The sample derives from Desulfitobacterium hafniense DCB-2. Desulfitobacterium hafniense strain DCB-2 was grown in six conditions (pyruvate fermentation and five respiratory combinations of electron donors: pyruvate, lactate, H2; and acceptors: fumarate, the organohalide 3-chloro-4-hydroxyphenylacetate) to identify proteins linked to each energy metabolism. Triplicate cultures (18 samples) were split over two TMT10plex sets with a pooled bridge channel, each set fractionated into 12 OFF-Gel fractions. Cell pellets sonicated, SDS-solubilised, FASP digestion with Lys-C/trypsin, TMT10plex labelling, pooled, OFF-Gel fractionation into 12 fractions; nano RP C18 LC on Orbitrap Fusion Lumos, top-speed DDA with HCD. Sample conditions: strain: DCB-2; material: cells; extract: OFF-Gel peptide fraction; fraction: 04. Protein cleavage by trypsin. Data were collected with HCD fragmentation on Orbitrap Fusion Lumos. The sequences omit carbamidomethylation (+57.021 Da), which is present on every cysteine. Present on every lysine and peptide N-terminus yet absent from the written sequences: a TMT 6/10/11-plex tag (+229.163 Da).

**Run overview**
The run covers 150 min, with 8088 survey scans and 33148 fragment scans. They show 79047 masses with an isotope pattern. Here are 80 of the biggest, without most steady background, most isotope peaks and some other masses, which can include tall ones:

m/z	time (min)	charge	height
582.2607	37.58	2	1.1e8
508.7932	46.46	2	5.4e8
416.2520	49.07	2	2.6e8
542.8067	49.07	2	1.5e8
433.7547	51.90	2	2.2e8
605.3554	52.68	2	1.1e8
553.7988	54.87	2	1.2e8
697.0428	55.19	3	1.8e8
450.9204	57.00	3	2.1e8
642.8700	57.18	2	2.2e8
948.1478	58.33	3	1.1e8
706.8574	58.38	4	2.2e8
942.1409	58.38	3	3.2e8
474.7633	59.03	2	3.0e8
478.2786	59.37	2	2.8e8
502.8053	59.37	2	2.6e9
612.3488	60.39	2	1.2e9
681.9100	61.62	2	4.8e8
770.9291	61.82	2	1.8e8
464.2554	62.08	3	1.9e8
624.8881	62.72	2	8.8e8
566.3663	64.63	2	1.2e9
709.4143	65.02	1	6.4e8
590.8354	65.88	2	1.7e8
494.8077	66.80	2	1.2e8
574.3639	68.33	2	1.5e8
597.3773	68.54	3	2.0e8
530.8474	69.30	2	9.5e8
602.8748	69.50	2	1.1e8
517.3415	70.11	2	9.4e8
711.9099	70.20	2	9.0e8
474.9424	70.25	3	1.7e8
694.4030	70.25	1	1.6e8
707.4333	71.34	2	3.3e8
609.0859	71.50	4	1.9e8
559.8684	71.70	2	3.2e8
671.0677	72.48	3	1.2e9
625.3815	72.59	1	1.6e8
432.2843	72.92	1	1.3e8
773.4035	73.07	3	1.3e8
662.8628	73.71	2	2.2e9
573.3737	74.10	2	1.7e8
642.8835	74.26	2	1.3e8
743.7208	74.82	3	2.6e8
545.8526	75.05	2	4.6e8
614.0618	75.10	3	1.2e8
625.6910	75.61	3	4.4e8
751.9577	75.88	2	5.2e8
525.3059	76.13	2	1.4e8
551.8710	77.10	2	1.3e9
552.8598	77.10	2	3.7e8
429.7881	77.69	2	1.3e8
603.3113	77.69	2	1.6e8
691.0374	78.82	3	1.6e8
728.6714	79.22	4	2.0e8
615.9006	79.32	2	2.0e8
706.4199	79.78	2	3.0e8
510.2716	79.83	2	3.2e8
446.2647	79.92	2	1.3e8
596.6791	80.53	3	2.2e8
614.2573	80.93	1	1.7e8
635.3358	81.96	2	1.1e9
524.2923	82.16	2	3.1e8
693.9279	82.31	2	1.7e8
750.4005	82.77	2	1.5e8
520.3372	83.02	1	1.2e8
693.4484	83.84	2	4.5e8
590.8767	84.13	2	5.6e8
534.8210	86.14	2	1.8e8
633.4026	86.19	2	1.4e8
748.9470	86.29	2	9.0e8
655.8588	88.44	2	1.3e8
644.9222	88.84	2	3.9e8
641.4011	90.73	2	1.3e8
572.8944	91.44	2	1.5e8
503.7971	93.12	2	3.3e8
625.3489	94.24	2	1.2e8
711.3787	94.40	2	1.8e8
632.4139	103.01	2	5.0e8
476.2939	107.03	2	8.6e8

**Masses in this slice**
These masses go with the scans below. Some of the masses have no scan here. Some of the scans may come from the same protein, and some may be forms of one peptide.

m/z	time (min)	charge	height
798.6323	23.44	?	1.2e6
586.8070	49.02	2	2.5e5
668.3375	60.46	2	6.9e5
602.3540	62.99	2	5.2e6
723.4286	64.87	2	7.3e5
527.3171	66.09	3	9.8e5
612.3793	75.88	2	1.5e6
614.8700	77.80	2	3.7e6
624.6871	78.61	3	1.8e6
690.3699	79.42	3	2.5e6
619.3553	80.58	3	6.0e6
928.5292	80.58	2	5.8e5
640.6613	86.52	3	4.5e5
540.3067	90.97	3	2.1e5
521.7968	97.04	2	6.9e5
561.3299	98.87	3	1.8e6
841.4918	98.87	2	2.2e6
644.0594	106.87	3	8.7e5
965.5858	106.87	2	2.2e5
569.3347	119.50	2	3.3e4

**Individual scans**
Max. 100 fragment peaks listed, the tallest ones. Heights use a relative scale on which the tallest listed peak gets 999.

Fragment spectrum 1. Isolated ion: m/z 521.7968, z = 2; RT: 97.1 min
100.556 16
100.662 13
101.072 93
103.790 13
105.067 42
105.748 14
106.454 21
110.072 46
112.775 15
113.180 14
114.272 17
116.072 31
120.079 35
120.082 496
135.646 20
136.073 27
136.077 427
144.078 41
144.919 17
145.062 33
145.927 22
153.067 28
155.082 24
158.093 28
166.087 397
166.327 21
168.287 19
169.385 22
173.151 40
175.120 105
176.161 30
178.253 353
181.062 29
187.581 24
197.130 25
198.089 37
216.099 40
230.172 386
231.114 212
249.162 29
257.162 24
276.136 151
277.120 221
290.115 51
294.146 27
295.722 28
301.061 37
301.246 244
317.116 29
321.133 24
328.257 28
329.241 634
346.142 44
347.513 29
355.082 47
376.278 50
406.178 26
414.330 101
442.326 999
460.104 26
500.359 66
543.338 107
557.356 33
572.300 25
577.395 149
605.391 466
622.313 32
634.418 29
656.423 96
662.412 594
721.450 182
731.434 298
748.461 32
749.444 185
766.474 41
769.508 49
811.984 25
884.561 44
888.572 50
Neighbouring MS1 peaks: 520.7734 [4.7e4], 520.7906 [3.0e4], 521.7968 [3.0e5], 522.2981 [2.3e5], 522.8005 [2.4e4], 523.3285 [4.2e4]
Possible sequences:
  VLYGSQF - near certain
From: 2-hydroxyglutaryl-CoA dehydratase D-component (Dhaf_3912, B8FSD9)
Labelled peaks: 442.326 = b_2; 329.241 = b_1; 662.412 = b_4; 120.082 = Imm-F; 605.391 = b_3; 136.077 = Imm-Y; 166.087 = y_1; 230.172 = tag ion; 731.434 = b_5-18; 301.246 = a_1; 277.120 = y_2-17; 749.444 = b_5; 721.450 = a_5; 276.136 = y_2-18; 577.395 = a_3; 414.330 = a_2; 101.072 = Imm-Q; 216.099 = int(SQ); 198.089 = int(SQ-18); 145.062 = int(GS); 634.418 = a_4; 294.146 = y_2

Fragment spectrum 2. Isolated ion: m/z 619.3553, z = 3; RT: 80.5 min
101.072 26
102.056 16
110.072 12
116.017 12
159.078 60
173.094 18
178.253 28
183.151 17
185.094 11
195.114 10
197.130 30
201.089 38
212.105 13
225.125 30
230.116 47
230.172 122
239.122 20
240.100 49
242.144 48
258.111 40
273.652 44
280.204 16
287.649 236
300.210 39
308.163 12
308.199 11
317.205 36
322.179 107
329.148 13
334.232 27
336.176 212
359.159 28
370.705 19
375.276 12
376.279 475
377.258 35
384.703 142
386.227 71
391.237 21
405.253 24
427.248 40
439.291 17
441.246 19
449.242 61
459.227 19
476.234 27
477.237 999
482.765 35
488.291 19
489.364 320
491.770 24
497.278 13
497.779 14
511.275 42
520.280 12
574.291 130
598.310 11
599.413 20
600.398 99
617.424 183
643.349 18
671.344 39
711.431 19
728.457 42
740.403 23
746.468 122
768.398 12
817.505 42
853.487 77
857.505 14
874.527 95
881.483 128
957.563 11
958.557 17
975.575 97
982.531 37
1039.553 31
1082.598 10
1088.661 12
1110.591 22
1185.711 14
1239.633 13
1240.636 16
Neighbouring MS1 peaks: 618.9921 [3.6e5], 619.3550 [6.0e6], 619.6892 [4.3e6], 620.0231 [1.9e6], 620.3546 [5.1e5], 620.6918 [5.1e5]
Possible sequences:
  SCPPPITGAEQLK - near certain
From: 2-hydroxyglutaryl-CoA dehydratase D-component (Dhaf_3912, B8FSD9)
Labelled peaks: 477.237 = b_2; 376.279 = y_1; 489.364 = y_2; 617.424 = y_3; 574.291 = b_3; 881.483 = b_6; 746.468 = y_4; 230.172 = tag ion; 600.398 = y_3-17; 975.575 = y_7; 874.527 = y_6; 853.487 = a_6; 449.242 = a_2; 159.078 = int(TG); 240.100 = int(EQ-18); 230.116 = int(TGA); 817.505 = y_5; 728.457 = y_4-18; 258.111 = int(EQ); 671.344 = b_4; 201.089 = int(AE); 982.531 = b_7; 317.205 = b_1; 1039.553 = b_8; 359.159 = int(TGAE); 101.072 = Imm-Q; 405.253 = int(PPPI); 740.403 = a_5; 1110.591 = b_9; 599.413 = y_3-18; 459.227 = b_2-18; 488.291 = y_7^2; 643.349 = a_4; 173.094 = int(AE-28); 958.557 = y_7-17; 1240.636 = b_10+i; 102.056 = Imm-E; 1185.711 = y_9; 857.505 = y_6-17; 329.148 = int(AEQ); 1239.633 = b_10; 212.105 = int(TGA-18); 1088.661 = y_8; 768.398 = b_5; 957.563 = y_7-18; 308.199 = int(PPI); 195.114 = int(PP); 1082.598 = a_9

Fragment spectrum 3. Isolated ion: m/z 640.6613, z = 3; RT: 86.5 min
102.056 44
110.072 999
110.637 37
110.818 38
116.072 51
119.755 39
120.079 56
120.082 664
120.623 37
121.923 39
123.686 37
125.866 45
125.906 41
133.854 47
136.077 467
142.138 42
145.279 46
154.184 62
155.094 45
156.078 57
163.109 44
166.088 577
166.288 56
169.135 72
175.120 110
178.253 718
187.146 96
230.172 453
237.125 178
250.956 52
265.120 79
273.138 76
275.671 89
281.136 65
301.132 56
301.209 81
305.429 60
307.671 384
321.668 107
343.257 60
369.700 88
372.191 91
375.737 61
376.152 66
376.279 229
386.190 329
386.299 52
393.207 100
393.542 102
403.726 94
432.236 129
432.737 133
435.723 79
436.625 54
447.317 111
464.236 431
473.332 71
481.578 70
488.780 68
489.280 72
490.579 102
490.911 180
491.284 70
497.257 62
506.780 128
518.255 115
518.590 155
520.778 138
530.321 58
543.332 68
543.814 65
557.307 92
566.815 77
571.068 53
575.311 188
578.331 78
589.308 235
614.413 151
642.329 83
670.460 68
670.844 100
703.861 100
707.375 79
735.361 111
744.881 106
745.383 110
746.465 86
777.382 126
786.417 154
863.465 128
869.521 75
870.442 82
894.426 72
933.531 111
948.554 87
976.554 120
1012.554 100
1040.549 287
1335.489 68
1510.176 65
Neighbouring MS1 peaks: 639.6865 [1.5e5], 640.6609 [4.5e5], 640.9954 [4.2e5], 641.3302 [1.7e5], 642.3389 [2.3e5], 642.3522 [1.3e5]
Possible sequences:
  AM(ox)GHEVGLHYETLAF - likely
  AMGH(ox)EVGLHYETLAF - long shot
Localization is not certain.
From: PEGA domain-containing protein (Dhaf_4294, B8FUM9)
Labelled peaks for the leading candidate: 110.072 = Imm-H; 120.082 = Imm-F; 166.088 = y_1; 136.077 = Imm-Y; 230.172 = tag ion; 464.236 = b_7^2; 386.190 = b_5^2; 1040.549 = b_8; 589.308 = b_9^2; 575.311 = y_10^2; 237.125 = y_2; 520.778 = b_8^2; 863.465 = b_7-64; 976.554 = b_8-64; 735.361 = b_11^2; 321.668 = b_4^2; 1012.554 = a_8; 670.844 = b_10^2; 642.329 = b_4; 870.442 = b_6; 301.209 = b_1; 435.723 = b_6^2; 707.375 = b_5-64; 578.331 = b_4-64; 497.257 = y_8^2; 102.056 = Imm-E

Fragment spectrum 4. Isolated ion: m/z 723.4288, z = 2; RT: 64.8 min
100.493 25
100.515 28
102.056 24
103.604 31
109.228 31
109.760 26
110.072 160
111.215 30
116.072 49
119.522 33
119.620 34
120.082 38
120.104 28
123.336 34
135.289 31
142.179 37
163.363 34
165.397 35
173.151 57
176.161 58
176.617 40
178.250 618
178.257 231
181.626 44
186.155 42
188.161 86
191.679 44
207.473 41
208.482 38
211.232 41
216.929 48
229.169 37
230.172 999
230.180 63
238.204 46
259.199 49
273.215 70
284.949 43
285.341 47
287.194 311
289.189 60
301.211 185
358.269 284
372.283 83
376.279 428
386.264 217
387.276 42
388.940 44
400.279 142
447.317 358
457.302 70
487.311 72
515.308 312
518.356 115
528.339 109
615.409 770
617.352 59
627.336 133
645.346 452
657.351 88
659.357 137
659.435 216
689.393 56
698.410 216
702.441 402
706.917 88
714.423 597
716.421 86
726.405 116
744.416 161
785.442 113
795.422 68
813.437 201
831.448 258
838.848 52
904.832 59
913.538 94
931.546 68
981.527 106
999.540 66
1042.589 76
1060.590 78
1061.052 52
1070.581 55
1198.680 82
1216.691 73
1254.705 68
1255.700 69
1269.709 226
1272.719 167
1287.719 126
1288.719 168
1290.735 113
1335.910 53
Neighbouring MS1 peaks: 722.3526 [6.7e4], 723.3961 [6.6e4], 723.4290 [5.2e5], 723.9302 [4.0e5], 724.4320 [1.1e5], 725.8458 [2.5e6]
Possible sequences: unidentified

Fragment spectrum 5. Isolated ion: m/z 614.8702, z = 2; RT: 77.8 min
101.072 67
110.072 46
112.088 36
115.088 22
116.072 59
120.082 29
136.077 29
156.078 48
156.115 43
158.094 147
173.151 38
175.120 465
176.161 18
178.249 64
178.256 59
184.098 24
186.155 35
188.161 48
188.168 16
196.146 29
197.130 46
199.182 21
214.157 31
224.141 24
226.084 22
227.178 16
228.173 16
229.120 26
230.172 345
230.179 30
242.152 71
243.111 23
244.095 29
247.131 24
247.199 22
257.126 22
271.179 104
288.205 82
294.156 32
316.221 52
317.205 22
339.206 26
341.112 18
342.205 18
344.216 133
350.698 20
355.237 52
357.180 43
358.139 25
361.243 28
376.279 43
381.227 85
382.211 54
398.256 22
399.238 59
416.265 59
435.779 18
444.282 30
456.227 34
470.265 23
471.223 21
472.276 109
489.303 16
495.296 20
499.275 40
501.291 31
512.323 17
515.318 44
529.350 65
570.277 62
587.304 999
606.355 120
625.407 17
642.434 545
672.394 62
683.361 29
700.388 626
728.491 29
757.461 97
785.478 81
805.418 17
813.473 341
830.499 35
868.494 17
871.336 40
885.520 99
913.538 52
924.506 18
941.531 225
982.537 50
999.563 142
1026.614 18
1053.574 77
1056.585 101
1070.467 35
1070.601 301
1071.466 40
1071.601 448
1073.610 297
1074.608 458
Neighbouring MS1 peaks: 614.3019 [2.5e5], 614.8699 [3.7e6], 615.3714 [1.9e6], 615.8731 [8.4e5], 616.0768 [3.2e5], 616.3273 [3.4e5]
Possible sequences:
  NQDLIQLR - near certain
From: 4Fe-4S ferredoxin iron-sulfur binding domain protein (Dhaf_1510, B8FP37)
Labelled peaks: 587.304 = b_3; 700.388 = b_4; 642.434 = y_5; 175.120 = y_1; 230.172 = tag ion; 813.473 = b_5; 941.531 = b_6; 158.094 = y_1-17; 344.216 = b_1; 606.355 = precursor-17^2; 472.276 = b_2; 271.179 = y_2-17; 885.520 = y_7; 757.461 = y_6; 288.205 = y_2; 785.478 = a_5; 242.152 = int(IQ); 101.072 = Imm-Q; 529.350 = y_4; 570.277 = b_3-17; 672.394 = a_4; 416.265 = y_3; 399.238 = y_3-17; 355.237 = int(LIQ); 316.221 = a_1; 913.538 = a_6; 357.180 = int(QDL); 112.088 = Imm-R-17; 214.157 = int(IQ-28); 444.282 = a_2; 683.361 = b_4-17; 244.095 = int(QD); 229.120 = int(DL); 470.265 = int(QDLI); 398.256 = y_3-18; 199.182 = int(LI-28); 342.205 = int(DLI); 924.506 = b_6-17; 625.407 = y_5-17; 512.323 = y_4-17; 868.494 = y_7-17; 227.178 = int(LI)

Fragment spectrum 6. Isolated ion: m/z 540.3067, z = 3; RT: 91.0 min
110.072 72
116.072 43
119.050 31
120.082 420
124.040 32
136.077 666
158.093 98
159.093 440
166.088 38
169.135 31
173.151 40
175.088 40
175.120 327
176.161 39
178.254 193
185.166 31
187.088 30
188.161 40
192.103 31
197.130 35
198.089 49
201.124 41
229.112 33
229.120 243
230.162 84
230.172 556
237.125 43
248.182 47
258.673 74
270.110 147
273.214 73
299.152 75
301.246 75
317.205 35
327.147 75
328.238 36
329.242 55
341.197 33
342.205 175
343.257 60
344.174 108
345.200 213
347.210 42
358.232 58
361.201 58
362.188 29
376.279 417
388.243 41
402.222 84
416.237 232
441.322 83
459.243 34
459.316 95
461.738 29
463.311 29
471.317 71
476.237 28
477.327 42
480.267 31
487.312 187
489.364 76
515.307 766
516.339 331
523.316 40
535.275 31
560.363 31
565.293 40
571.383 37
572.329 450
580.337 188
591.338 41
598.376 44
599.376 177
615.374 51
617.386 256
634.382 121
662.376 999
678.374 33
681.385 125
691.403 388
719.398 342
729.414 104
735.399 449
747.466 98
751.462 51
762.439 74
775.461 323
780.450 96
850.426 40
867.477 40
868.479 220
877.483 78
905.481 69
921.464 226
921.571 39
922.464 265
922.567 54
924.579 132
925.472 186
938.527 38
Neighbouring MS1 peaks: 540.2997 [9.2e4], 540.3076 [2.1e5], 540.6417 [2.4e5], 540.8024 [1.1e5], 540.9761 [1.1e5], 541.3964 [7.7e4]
Possible sequences:
  DAVFIYTGM(ox)K - near certain
From: Transcriptional regulator, MerR family (Dhaf_1083, B8FZR9)
Labelled peaks: 662.376 = b_4; 515.307 = b_3; 136.077 = Imm-Y; 230.172 = tag ion; 120.082 = Imm-F; 376.279 = y_1; 516.339 = y_3-64; 775.461 = b_5; 617.386 = y_4-64; 416.237 = b_2; 345.200 = b_1; 580.337 = y_3; 487.312 = a_3; 681.385 = y_4; 634.382 = a_4; 747.466 = a_5; 780.450 = y_5-64; 459.316 = y_2-64; 388.243 = a_2; 523.316 = y_2; 938.527 = b_6; 317.205 = a_1; 341.197 = y_4^2

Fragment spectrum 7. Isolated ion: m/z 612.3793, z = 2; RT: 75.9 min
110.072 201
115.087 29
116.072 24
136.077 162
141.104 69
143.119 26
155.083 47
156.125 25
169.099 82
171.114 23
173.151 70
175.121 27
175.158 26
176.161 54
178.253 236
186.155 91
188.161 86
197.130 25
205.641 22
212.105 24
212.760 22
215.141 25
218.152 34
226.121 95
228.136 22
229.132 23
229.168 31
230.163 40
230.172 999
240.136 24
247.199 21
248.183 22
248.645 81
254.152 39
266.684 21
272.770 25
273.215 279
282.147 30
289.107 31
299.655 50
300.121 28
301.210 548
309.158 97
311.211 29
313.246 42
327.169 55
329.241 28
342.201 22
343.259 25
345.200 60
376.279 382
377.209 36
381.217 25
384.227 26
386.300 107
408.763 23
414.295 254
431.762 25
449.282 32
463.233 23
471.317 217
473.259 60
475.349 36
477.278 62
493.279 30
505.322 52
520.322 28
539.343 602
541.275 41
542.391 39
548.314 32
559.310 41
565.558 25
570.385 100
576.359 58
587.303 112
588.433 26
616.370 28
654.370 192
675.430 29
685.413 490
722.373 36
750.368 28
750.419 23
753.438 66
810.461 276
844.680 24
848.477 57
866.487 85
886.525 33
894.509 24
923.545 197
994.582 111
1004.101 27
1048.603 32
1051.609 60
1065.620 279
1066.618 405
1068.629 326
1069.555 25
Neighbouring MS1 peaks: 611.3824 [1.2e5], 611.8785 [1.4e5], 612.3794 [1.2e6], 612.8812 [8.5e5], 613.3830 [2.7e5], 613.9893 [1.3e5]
Possible sequences:
  AIGVDYK - near certain
From: Uncharacterized protein (Dhaf_0623, B8FV43)
Labelled peaks: 230.172 = tag ion; 539.343 = y_2; 301.210 = b_1; 685.413 = b_5; 376.279 = y_1; 273.215 = a_1; 810.461 = y_5; 414.295 = b_2; 471.317 = b_3; 923.545 = y_6; 654.370 = y_3; 136.077 = Imm-Y; 386.300 = a_2; 570.385 = b_4; 753.438 = y_4; 848.477 = b_6; 542.391 = a_4; 143.119 = int(IG-28); 171.114 = int(IG)

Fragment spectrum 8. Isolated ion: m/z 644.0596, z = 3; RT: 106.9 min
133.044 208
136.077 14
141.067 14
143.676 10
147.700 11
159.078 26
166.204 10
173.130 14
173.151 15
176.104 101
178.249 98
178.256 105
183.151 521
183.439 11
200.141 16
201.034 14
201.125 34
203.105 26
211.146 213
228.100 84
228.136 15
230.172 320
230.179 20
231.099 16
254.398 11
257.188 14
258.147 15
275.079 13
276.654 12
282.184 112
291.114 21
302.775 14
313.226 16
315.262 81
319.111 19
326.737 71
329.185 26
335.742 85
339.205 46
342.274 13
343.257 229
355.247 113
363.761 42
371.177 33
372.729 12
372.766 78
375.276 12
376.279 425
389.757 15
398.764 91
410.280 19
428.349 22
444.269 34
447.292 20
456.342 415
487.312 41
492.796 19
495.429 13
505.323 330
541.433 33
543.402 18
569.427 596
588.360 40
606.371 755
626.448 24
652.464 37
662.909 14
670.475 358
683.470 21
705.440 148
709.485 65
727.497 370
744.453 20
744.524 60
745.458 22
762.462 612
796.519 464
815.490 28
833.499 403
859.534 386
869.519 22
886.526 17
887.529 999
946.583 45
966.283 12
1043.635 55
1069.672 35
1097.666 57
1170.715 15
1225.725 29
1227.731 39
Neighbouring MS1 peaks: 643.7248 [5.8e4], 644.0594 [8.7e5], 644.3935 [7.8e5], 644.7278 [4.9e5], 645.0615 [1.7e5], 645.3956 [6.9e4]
Possible sequences:
  ILITGCPLAGVTEK - near certain
From: 2-hydroxyglutaryl-CoA dehydratase D-component (Dhaf_3912, B8FSD9)
Labelled peaks: 887.529 = b_6; 606.371 = y_3; 762.462 = y_5; 569.427 = b_3; 183.151 = int(PL-28); 376.279 = y_1; 456.342 = b_2; 833.499 = y_6; 859.534 = a_6; 727.497 = b_5; 670.475 = b_4; 505.323 = y_2; 230.172 = tag ion; 343.257 = b_1; 211.146 = int(PL); 133.044 = Imm-C(cam); 705.440 = y_4; 282.184 = int(PLA); 315.262 = a_1; 709.485 = b_5-18; 1097.666 = b_8; 1043.635 = y_8; 339.205 = int(PLAG); 946.583 = y_7; 487.312 = y_2-18; 588.360 = y_3-18; 652.464 = b_4-18; 1069.672 = a_8; 201.125 = int(VT); 541.433 = a_3; 371.177 = int(CPL); 1225.725 = b_10; 815.490 = y_6-18; 203.105 = int(TE-28); 159.078 = int(TG); 329.185 = int(AGVT); 428.349 = a_2; 869.519 = b_6-18; 744.453 = y_5-18; 319.111 = int(TGC); 231.099 = int(TE); 258.147 = int(GVT); 228.136 = int(AGV); 141.067 = int(TG-18); 173.130 = int(VT-28); 372.729 = y_5-18^2

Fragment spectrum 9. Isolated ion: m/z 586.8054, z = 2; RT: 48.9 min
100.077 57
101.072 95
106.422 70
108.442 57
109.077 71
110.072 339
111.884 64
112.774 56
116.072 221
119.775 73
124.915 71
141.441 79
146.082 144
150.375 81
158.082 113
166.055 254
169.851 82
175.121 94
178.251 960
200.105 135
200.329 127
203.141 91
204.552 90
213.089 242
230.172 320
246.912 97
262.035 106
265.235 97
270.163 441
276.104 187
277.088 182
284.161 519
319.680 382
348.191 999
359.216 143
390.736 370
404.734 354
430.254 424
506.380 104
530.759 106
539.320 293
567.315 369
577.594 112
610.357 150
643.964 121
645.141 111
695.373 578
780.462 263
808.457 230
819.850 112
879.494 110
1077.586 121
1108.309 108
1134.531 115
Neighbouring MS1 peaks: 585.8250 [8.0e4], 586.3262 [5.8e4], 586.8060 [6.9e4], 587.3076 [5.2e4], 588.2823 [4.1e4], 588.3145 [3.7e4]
Possible sequences:
  EAHAGLAQM(ox) - near certain
From: Transcriptional regulator, MerR family (Dhaf_1083, B8FZR9)
Labelled peaks: 348.191 = b_5^2; 695.373 = b_5; 430.254 = b_2; 319.680 = b_4^2; 567.315 = b_3; 404.734 = b_6^2; 110.072 = Imm-H; 230.172 = tag ion; 539.320 = a_3; 780.462 = a_6; 166.055 = y_1; 808.457 = b_6; 276.104 = y_2-18; 277.088 = y_2-17; 359.216 = b_1; 200.105 = int(AQ); 879.494 = b_7; 101.072 = Imm-Q

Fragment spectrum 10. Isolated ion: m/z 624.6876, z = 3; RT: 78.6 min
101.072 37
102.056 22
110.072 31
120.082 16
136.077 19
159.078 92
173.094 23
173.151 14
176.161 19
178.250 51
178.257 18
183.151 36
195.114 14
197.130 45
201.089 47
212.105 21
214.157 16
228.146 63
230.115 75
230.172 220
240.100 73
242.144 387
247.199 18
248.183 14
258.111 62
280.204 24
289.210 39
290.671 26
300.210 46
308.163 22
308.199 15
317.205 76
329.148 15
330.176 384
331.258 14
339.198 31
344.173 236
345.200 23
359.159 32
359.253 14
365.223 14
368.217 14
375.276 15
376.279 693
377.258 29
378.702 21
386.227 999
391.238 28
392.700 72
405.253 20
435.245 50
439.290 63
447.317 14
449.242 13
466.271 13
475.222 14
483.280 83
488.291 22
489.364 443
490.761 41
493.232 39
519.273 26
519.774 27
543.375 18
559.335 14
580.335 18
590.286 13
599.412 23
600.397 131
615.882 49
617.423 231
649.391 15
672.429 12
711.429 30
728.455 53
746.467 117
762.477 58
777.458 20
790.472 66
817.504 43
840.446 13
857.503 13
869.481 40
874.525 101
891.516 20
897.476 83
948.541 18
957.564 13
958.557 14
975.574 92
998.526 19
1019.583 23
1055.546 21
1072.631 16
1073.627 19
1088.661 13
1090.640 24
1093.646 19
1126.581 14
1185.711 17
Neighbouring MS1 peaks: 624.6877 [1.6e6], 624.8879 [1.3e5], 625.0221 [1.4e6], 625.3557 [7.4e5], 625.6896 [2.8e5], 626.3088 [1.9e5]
Against scan 2, the neutral mass is about 16.00 Da heavier. The peaks in common include scan 2's y_3, y_4, y_5, y_6, y_7, y_7^2, y_8 and y_9. Shifted by that mass: that scan's b_3 to 590.286, b_6 to 897.476, b_7 to 998.526, b_8 to 1055.546, b_9 to 1126.581.
Possible sequences:
  SCP(ox)PPITGAEQLK - toss-up
From: 2-hydroxyglutaryl-CoA dehydratase D-component (Dhaf_3912, B8FSD9), if the peptide is right
Labelled peaks: 376.279 = y_1; 489.364 = y_2; 617.423 = y_3; 230.172 = tag ion; 600.397 = y_3-17; 746.467 = y_4; 874.525 = y_6; 975.574 = y_7; 897.476 = b_6; 317.205 = b_1; 230.115 = int(TGA); 240.100 = int(GAE-18); 258.111 = int(GAE); 728.455 = y_4-18; 817.504 = y_5; 869.481 = a_6; 289.210 = a_1; 101.072 = Imm-Q; 359.159 = int(TGAE); 599.412 = y_3-18; 102.056 = Imm-E; 308.163 = int(P(ox)PP); 488.291 = y_7^2; 1055.546 = b_8; 212.105 = int(TGA-18); 998.526 = b_7; 1185.711 = y_9; 329.148 = int(AEQ); 308.199 = int(PPI); 1126.581 = b_9; 365.223 = y_4-17^2; 359.253 = y_1-17; 957.564 = y_7-18; 857.503 = y_6-17; 466.271 = int(PPITG); 449.242 = a_2; 590.286 = b_3; 1088.661 = y_8

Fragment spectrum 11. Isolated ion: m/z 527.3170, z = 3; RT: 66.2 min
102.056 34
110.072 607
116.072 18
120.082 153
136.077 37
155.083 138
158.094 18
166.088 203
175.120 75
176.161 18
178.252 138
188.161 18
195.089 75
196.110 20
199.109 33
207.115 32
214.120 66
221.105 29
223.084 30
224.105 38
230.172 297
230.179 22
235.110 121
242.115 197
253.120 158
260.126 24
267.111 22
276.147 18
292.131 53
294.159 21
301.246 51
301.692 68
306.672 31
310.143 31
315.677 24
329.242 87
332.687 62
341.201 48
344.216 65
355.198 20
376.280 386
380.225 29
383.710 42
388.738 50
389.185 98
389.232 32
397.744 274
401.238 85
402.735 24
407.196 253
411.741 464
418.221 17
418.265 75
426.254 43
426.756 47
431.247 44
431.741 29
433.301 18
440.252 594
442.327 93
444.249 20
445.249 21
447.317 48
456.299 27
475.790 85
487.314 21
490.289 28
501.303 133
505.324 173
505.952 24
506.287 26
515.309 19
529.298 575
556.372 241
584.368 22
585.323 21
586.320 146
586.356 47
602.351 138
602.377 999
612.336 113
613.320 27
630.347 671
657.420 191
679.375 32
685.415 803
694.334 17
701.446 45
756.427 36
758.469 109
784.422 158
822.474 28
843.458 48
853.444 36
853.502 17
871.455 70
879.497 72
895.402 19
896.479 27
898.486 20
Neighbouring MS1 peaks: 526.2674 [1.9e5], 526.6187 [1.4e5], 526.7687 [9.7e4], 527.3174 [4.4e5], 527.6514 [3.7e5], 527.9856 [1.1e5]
Possible sequences:
  VINEHGVPEK - near certain
From: 4Fe-4S ferredoxin iron-sulfur binding domain protein (Dhaf_1510, B8FP37)
Labelled peaks: 602.377 = y_3; 685.415 = b_4; 110.072 = Imm-H; 440.252 = b_6^2; 411.741 = b_5^2; 376.280 = y_1; 230.172 = tag ion; 556.372 = b_3; 657.420 = a_4; 505.324 = y_2; 758.469 = y_5; 442.327 = b_2; 329.242 = b_1; 195.089 = int(HG); 879.497 = b_6; 301.692 = y_3^2; 301.246 = a_1; 701.446 = y_4; 431.247 = b_6-18^2; 102.056 = Imm-E; 431.741 = b_6-17^2; 822.474 = b_5; 402.735 = b_5-18^2; 267.111 = int(EH); 584.368 = y_3-18; 487.314 = y_2-18; 294.159 = int(HGV)

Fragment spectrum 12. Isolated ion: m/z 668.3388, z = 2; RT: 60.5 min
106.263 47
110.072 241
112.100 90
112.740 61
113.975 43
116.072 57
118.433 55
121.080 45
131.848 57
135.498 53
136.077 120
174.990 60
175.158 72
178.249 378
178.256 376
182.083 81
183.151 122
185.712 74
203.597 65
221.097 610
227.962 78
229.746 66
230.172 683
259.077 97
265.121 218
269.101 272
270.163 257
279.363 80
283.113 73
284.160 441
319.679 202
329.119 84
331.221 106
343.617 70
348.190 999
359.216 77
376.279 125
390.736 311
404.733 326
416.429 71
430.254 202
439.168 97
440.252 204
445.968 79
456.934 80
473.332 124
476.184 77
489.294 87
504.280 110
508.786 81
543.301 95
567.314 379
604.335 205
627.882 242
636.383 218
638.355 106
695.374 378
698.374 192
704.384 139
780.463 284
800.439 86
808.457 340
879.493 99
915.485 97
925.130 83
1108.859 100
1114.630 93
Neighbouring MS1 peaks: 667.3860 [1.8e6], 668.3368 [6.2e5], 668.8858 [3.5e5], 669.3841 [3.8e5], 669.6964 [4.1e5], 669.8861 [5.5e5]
Relative to scan 9, the neutral mass is about 163.07 Da heavier. The peaks in common include scan 9's b_1, b_2, b_3, b_5, b_5^2, b_6, b_6^2 and b_7. Moved by the same mass: scan 9's y_1 to 329.119 (y_2 here).
Possible sequences:
  EAHAGLAQM(ox)Y - near certain
From: Transcriptional regulator, MerR family (Dhaf_1083, B8FZR9)
Labelled peaks: 348.190 = b_5^2; 230.172 = tag ion; 567.314 = b_3; 695.374 = b_5; 808.457 = b_6; 404.733 = b_6^2; 780.463 = a_6; 110.072 = Imm-H; 265.121 = y_2-64; 440.252 = b_7^2; 430.254 = b_2; 136.077 = Imm-Y; 504.280 = b_8^2; 331.221 = a_1; 638.355 = b_4; 879.493 = b_7; 439.168 = y_3-18; 329.119 = y_2; 182.083 = y_1; 359.216 = b_1

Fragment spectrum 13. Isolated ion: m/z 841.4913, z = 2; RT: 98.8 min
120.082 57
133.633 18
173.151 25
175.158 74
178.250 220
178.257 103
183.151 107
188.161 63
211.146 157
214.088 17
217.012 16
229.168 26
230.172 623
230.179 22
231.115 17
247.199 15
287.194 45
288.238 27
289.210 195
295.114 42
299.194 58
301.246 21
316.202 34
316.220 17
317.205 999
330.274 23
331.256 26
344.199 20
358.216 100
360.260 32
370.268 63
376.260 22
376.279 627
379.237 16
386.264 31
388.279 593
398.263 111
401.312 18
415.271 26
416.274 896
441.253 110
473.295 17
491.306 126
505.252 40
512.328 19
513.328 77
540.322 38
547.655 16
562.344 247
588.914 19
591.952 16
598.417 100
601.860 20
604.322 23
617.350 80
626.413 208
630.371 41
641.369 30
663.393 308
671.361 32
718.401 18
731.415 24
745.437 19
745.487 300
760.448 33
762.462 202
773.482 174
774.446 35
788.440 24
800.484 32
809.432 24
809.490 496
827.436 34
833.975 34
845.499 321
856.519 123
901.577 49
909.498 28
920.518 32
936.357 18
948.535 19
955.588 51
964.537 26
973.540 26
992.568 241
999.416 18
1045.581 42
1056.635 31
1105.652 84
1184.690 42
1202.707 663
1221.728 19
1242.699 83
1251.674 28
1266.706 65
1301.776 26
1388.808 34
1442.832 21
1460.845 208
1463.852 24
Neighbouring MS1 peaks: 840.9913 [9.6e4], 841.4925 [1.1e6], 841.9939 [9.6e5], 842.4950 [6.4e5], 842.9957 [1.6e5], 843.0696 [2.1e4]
Possible sequences:
  SVPLFM(ox)VTADK - near certain
From: Methyltransferase type 11 (Dhaf_0334, B8G0Y2)
Labelled peaks: 317.205 = b_1; 416.274 = b_2; 1202.707 = y_9-64; 376.279 = y_1; 230.172 = tag ion; 388.279 = a_2; 809.490 = precursor-64^2; 845.499 = y_6-64; 663.393 = y_4; 745.487 = a_5; 562.344 = y_3; 992.568 = y_7-64; 626.413 = b_4; 762.462 = y_5; 289.210 = a_1; 773.482 = b_5; 211.146 = int(PL); 491.306 = y_2; 856.519 = b_6-64; 398.263 = b_2-18; 183.151 = int(PL-28); 358.216 = int(PLF); 598.417 = a_4; 1105.652 = y_8-64; 1242.699 = b_10-64; 513.328 = b_3; 1266.706 = y_9; 120.082 = Imm-F; 955.588 = b_7-64; 295.114 = int(FM(ox)); 505.252 = int(PLFM(ox)); 920.518 = b_6; 1056.635 = b_8-64; 909.498 = y_6; 1301.776 = y_10-64; 604.322 = int(PLFM(ox)V); 745.437 = y_5-17; 473.295 = y_2-18

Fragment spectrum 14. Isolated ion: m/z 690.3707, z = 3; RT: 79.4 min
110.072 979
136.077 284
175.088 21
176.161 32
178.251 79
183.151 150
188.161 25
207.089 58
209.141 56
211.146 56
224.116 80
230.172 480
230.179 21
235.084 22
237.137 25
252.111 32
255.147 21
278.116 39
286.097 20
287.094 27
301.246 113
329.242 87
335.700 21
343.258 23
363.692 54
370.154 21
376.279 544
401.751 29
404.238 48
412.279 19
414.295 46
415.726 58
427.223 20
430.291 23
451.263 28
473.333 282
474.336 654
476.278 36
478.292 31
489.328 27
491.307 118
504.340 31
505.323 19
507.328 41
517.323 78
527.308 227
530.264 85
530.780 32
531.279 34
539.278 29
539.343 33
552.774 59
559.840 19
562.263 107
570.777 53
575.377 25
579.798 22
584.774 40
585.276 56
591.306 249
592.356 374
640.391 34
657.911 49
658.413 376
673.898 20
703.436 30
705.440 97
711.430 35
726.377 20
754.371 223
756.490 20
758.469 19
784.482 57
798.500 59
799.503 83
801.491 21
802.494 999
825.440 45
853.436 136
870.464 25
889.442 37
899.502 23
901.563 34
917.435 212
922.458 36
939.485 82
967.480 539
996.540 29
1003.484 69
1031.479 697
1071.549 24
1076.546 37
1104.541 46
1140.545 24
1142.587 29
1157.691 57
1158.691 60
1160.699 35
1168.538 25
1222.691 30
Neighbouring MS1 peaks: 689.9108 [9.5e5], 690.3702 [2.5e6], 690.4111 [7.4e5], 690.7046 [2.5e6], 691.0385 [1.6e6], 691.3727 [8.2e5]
Possible sequences:
  VM(ox)DYYNHVPITDK - near certain
From: PEGA domain-containing protein (Dhaf_4294, B8FUM9)
Labelled peaks: 802.494 = y_5; 110.072 = Imm-H; 1031.479 = b_6; 376.279 = y_1; 967.480 = b_6-64; 230.172 = tag ion; 592.356 = y_3; 136.077 = Imm-Y; 591.306 = b_3; 527.308 = b_3-64; 754.371 = b_4; 917.435 = b_5; 183.151 = int(PI-28); 853.436 = b_5-64; 491.307 = y_2; 301.246 = a_1; 705.440 = y_4; 329.242 = b_1; 224.116 = int(NH-28); 1003.484 = a_6; 784.482 = y_5-18; 585.276 = b_7^2+i; 209.141 = int(HV-28); 211.146 = int(PI); 1104.541 = b_7-64; 584.774 = b_7^2; 278.116 = int(YN); 889.442 = a_5; 476.278 = b_2; 901.563 = y_6; 252.111 = int(NH); 401.751 = y_5^2; 237.137 = int(HV); 1168.538 = b_7; 1140.545 = a_7; 726.377 = a_4; 427.223 = int(PITD); 412.279 = b_2-64

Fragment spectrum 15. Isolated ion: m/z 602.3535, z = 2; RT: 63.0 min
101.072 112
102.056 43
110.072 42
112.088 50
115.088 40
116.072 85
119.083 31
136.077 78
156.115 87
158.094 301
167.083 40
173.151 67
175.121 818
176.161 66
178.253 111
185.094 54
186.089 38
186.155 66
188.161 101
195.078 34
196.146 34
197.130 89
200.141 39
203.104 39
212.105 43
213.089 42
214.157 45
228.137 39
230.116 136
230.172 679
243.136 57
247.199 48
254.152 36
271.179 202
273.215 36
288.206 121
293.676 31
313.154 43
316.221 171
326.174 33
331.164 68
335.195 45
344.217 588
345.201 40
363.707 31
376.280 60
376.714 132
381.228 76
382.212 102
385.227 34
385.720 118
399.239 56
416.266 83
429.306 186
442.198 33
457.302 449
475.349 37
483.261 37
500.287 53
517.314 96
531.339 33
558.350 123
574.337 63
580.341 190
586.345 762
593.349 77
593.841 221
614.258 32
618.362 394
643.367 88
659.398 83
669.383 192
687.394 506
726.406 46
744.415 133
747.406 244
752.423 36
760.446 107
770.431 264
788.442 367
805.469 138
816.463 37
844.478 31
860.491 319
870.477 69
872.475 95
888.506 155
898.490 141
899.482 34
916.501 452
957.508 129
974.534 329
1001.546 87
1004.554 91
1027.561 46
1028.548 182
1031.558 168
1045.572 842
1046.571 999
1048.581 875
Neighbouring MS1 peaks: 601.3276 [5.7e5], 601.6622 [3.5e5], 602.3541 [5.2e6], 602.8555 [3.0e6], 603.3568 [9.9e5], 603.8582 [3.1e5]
Possible sequences:
  NLETTQIR - near certain
From: 2-hydroxyglutaryl-CoA dehydratase D-component (Dhaf_3912, B8FSD9)
Labelled peaks: 175.121 = y_1; 586.345 = b_3; 230.172 = tag ion; 344.217 = b_1; 687.394 = b_4; 916.501 = b_6; 457.302 = b_2; 618.362 = y_5; 788.442 = b_5; 860.491 = y_7; 158.094 = y_1-17; 770.431 = b_5-18; 747.406 = y_6; 593.841 = precursor-17^2; 271.179 = y_2-17; 669.383 = b_4-18; 429.306 = a_2; 316.221 = a_1; 888.506 = a_6; 898.490 = b_6-18; 230.116 = int(TQ); 558.350 = a_3; 288.206 = y_2; 101.072 = Imm-Q; 760.446 = a_5; 517.314 = y_4; 416.266 = y_3; 659.398 = a_4; 593.349 = precursor-18^2; 331.164 = int(TTQ); 243.136 = int(LE); 399.239 = y_3-17; 185.094 = int(TT-18); 500.287 = y_4-17; 112.088 = Imm-R-17; 313.154 = int(TTQ-18); 102.056 = Imm-E; 212.105 = int(TQ-18); 203.104 = int(TT); 899.482 = b_6-17

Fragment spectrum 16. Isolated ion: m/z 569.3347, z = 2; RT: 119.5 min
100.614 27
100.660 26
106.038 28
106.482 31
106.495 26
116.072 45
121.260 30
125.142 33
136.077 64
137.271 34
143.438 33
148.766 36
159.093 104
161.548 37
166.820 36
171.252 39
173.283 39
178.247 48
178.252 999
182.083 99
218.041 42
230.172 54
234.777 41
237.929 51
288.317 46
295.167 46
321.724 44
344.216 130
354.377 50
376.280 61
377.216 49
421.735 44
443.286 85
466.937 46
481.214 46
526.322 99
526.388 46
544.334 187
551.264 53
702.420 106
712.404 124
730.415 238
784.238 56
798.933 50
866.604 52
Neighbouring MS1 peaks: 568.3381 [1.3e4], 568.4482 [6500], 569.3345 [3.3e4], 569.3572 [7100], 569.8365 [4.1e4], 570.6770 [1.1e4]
Possible sequences:
  NVTWILY - near certain
From: Methyltransferase type 11 (Dhaf_0334, B8G0Y2)
Labelled peaks: 730.415 = b_4; 544.334 = b_3; 344.216 = b_1; 712.404 = b_4-18; 702.420 = a_4; 159.093 = Imm-W; 526.322 = b_3-18; 182.083 = y_1; 443.286 = b_2; 136.077 = Imm-Y; 230.172 = tag ion; 295.167 = y_2

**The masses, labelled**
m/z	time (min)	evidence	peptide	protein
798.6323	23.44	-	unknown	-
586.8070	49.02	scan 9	EAHAGLAQM(ox)	Transcriptional regulator, MerR family (B8FZR9)
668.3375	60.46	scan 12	EAHAGLAQM(ox)Y	Transcriptional regulator, MerR family (B8FZR9)
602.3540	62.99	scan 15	NLETTQIR	2-hydroxyglutaryl-CoA dehydratase D-component (B8FSD9)
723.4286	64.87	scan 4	unknown	-
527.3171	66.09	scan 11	VINEHGVPEK	4Fe-4S ferredoxin iron-sulfur binding domain protein (B8FP37)
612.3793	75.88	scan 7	AIGVDYK	Uncharacterized protein (B8FV43)
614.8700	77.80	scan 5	NQDLIQLR	4Fe-4S ferredoxin iron-sulfur binding domain protein (B8FP37)
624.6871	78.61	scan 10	SCP(ox)PPITGAEQLK (uncertain)	2-hydroxyglutaryl-CoA dehydratase D-component (B8FSD9), if the peptide is right
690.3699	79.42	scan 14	VM(ox)DYYNHVPITDK	PEGA domain-containing protein (B8FUM9)
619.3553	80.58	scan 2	SCPPPITGAEQLK	2-hydroxyglutaryl-CoA dehydratase D-component (B8FSD9)
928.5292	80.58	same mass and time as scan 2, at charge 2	SCPPPITGAEQLK	2-hydroxyglutaryl-CoA dehydratase D-component (B8FSD9)
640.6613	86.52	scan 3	AM(ox)GHEVGLHYETLAF (site uncertain)	PEGA domain-containing protein (B8FUM9)
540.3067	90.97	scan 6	DAVFIYTGM(ox)K	Transcriptional regulator, MerR family (B8FZR9)
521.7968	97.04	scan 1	VLYGSQF	2-hydroxyglutaryl-CoA dehydratase D-component (B8FSD9)
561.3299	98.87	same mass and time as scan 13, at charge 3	SVPLFM(ox)VTADK	Methyltransferase type 11 (B8G0Y2)
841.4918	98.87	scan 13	SVPLFM(ox)VTADK	Methyltransferase type 11 (B8G0Y2)
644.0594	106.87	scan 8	ILITGCPLAGVTEK	2-hydroxyglutaryl-CoA dehydratase D-component (B8FSD9)
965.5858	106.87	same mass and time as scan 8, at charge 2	ILITGCPLAGVTEK	2-hydroxyglutaryl-CoA dehydratase D-component (B8FSD9)
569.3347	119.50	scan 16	NVTWILY	Methyltransferase type 11 (B8G0Y2)

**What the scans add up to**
- Scans 1, 2, 8 and 15: 4 peptides of 2-hydroxyglutaryl-CoA dehydratase D-component (Dhaf_3912, B8FSD9). These scans cover residues 188-207, 243-256 and 340-347 of its 384 residues. Scan 10 may belong here too.
- Scans 3 and 14: 2 peptides of PEGA domain-containing protein (Dhaf_4294, B8FUM9). These scans cover residues 177-189 and 237-251 of its 376 residues.
- Scans 5 and 11: 2 peptides of 4Fe-4S ferredoxin iron-sulfur binding domain protein (Dhaf_1510, B8FP37). These scans cover residues 106-115 and 158-165 of its 182 residues.
- Scans 6, 9 and 12: 3 peptides of Transcriptional regulator, MerR family (Dhaf_1083, B8FZR9). These scans cover residues 212-221 and 244-253 of its 254 residues.
- Scans 13 and 16: 2 peptides of Methyltransferase type 11 (Dhaf_0334, B8G0Y2). These scans cover residues 120-126 and 240-250 of its 257 residues.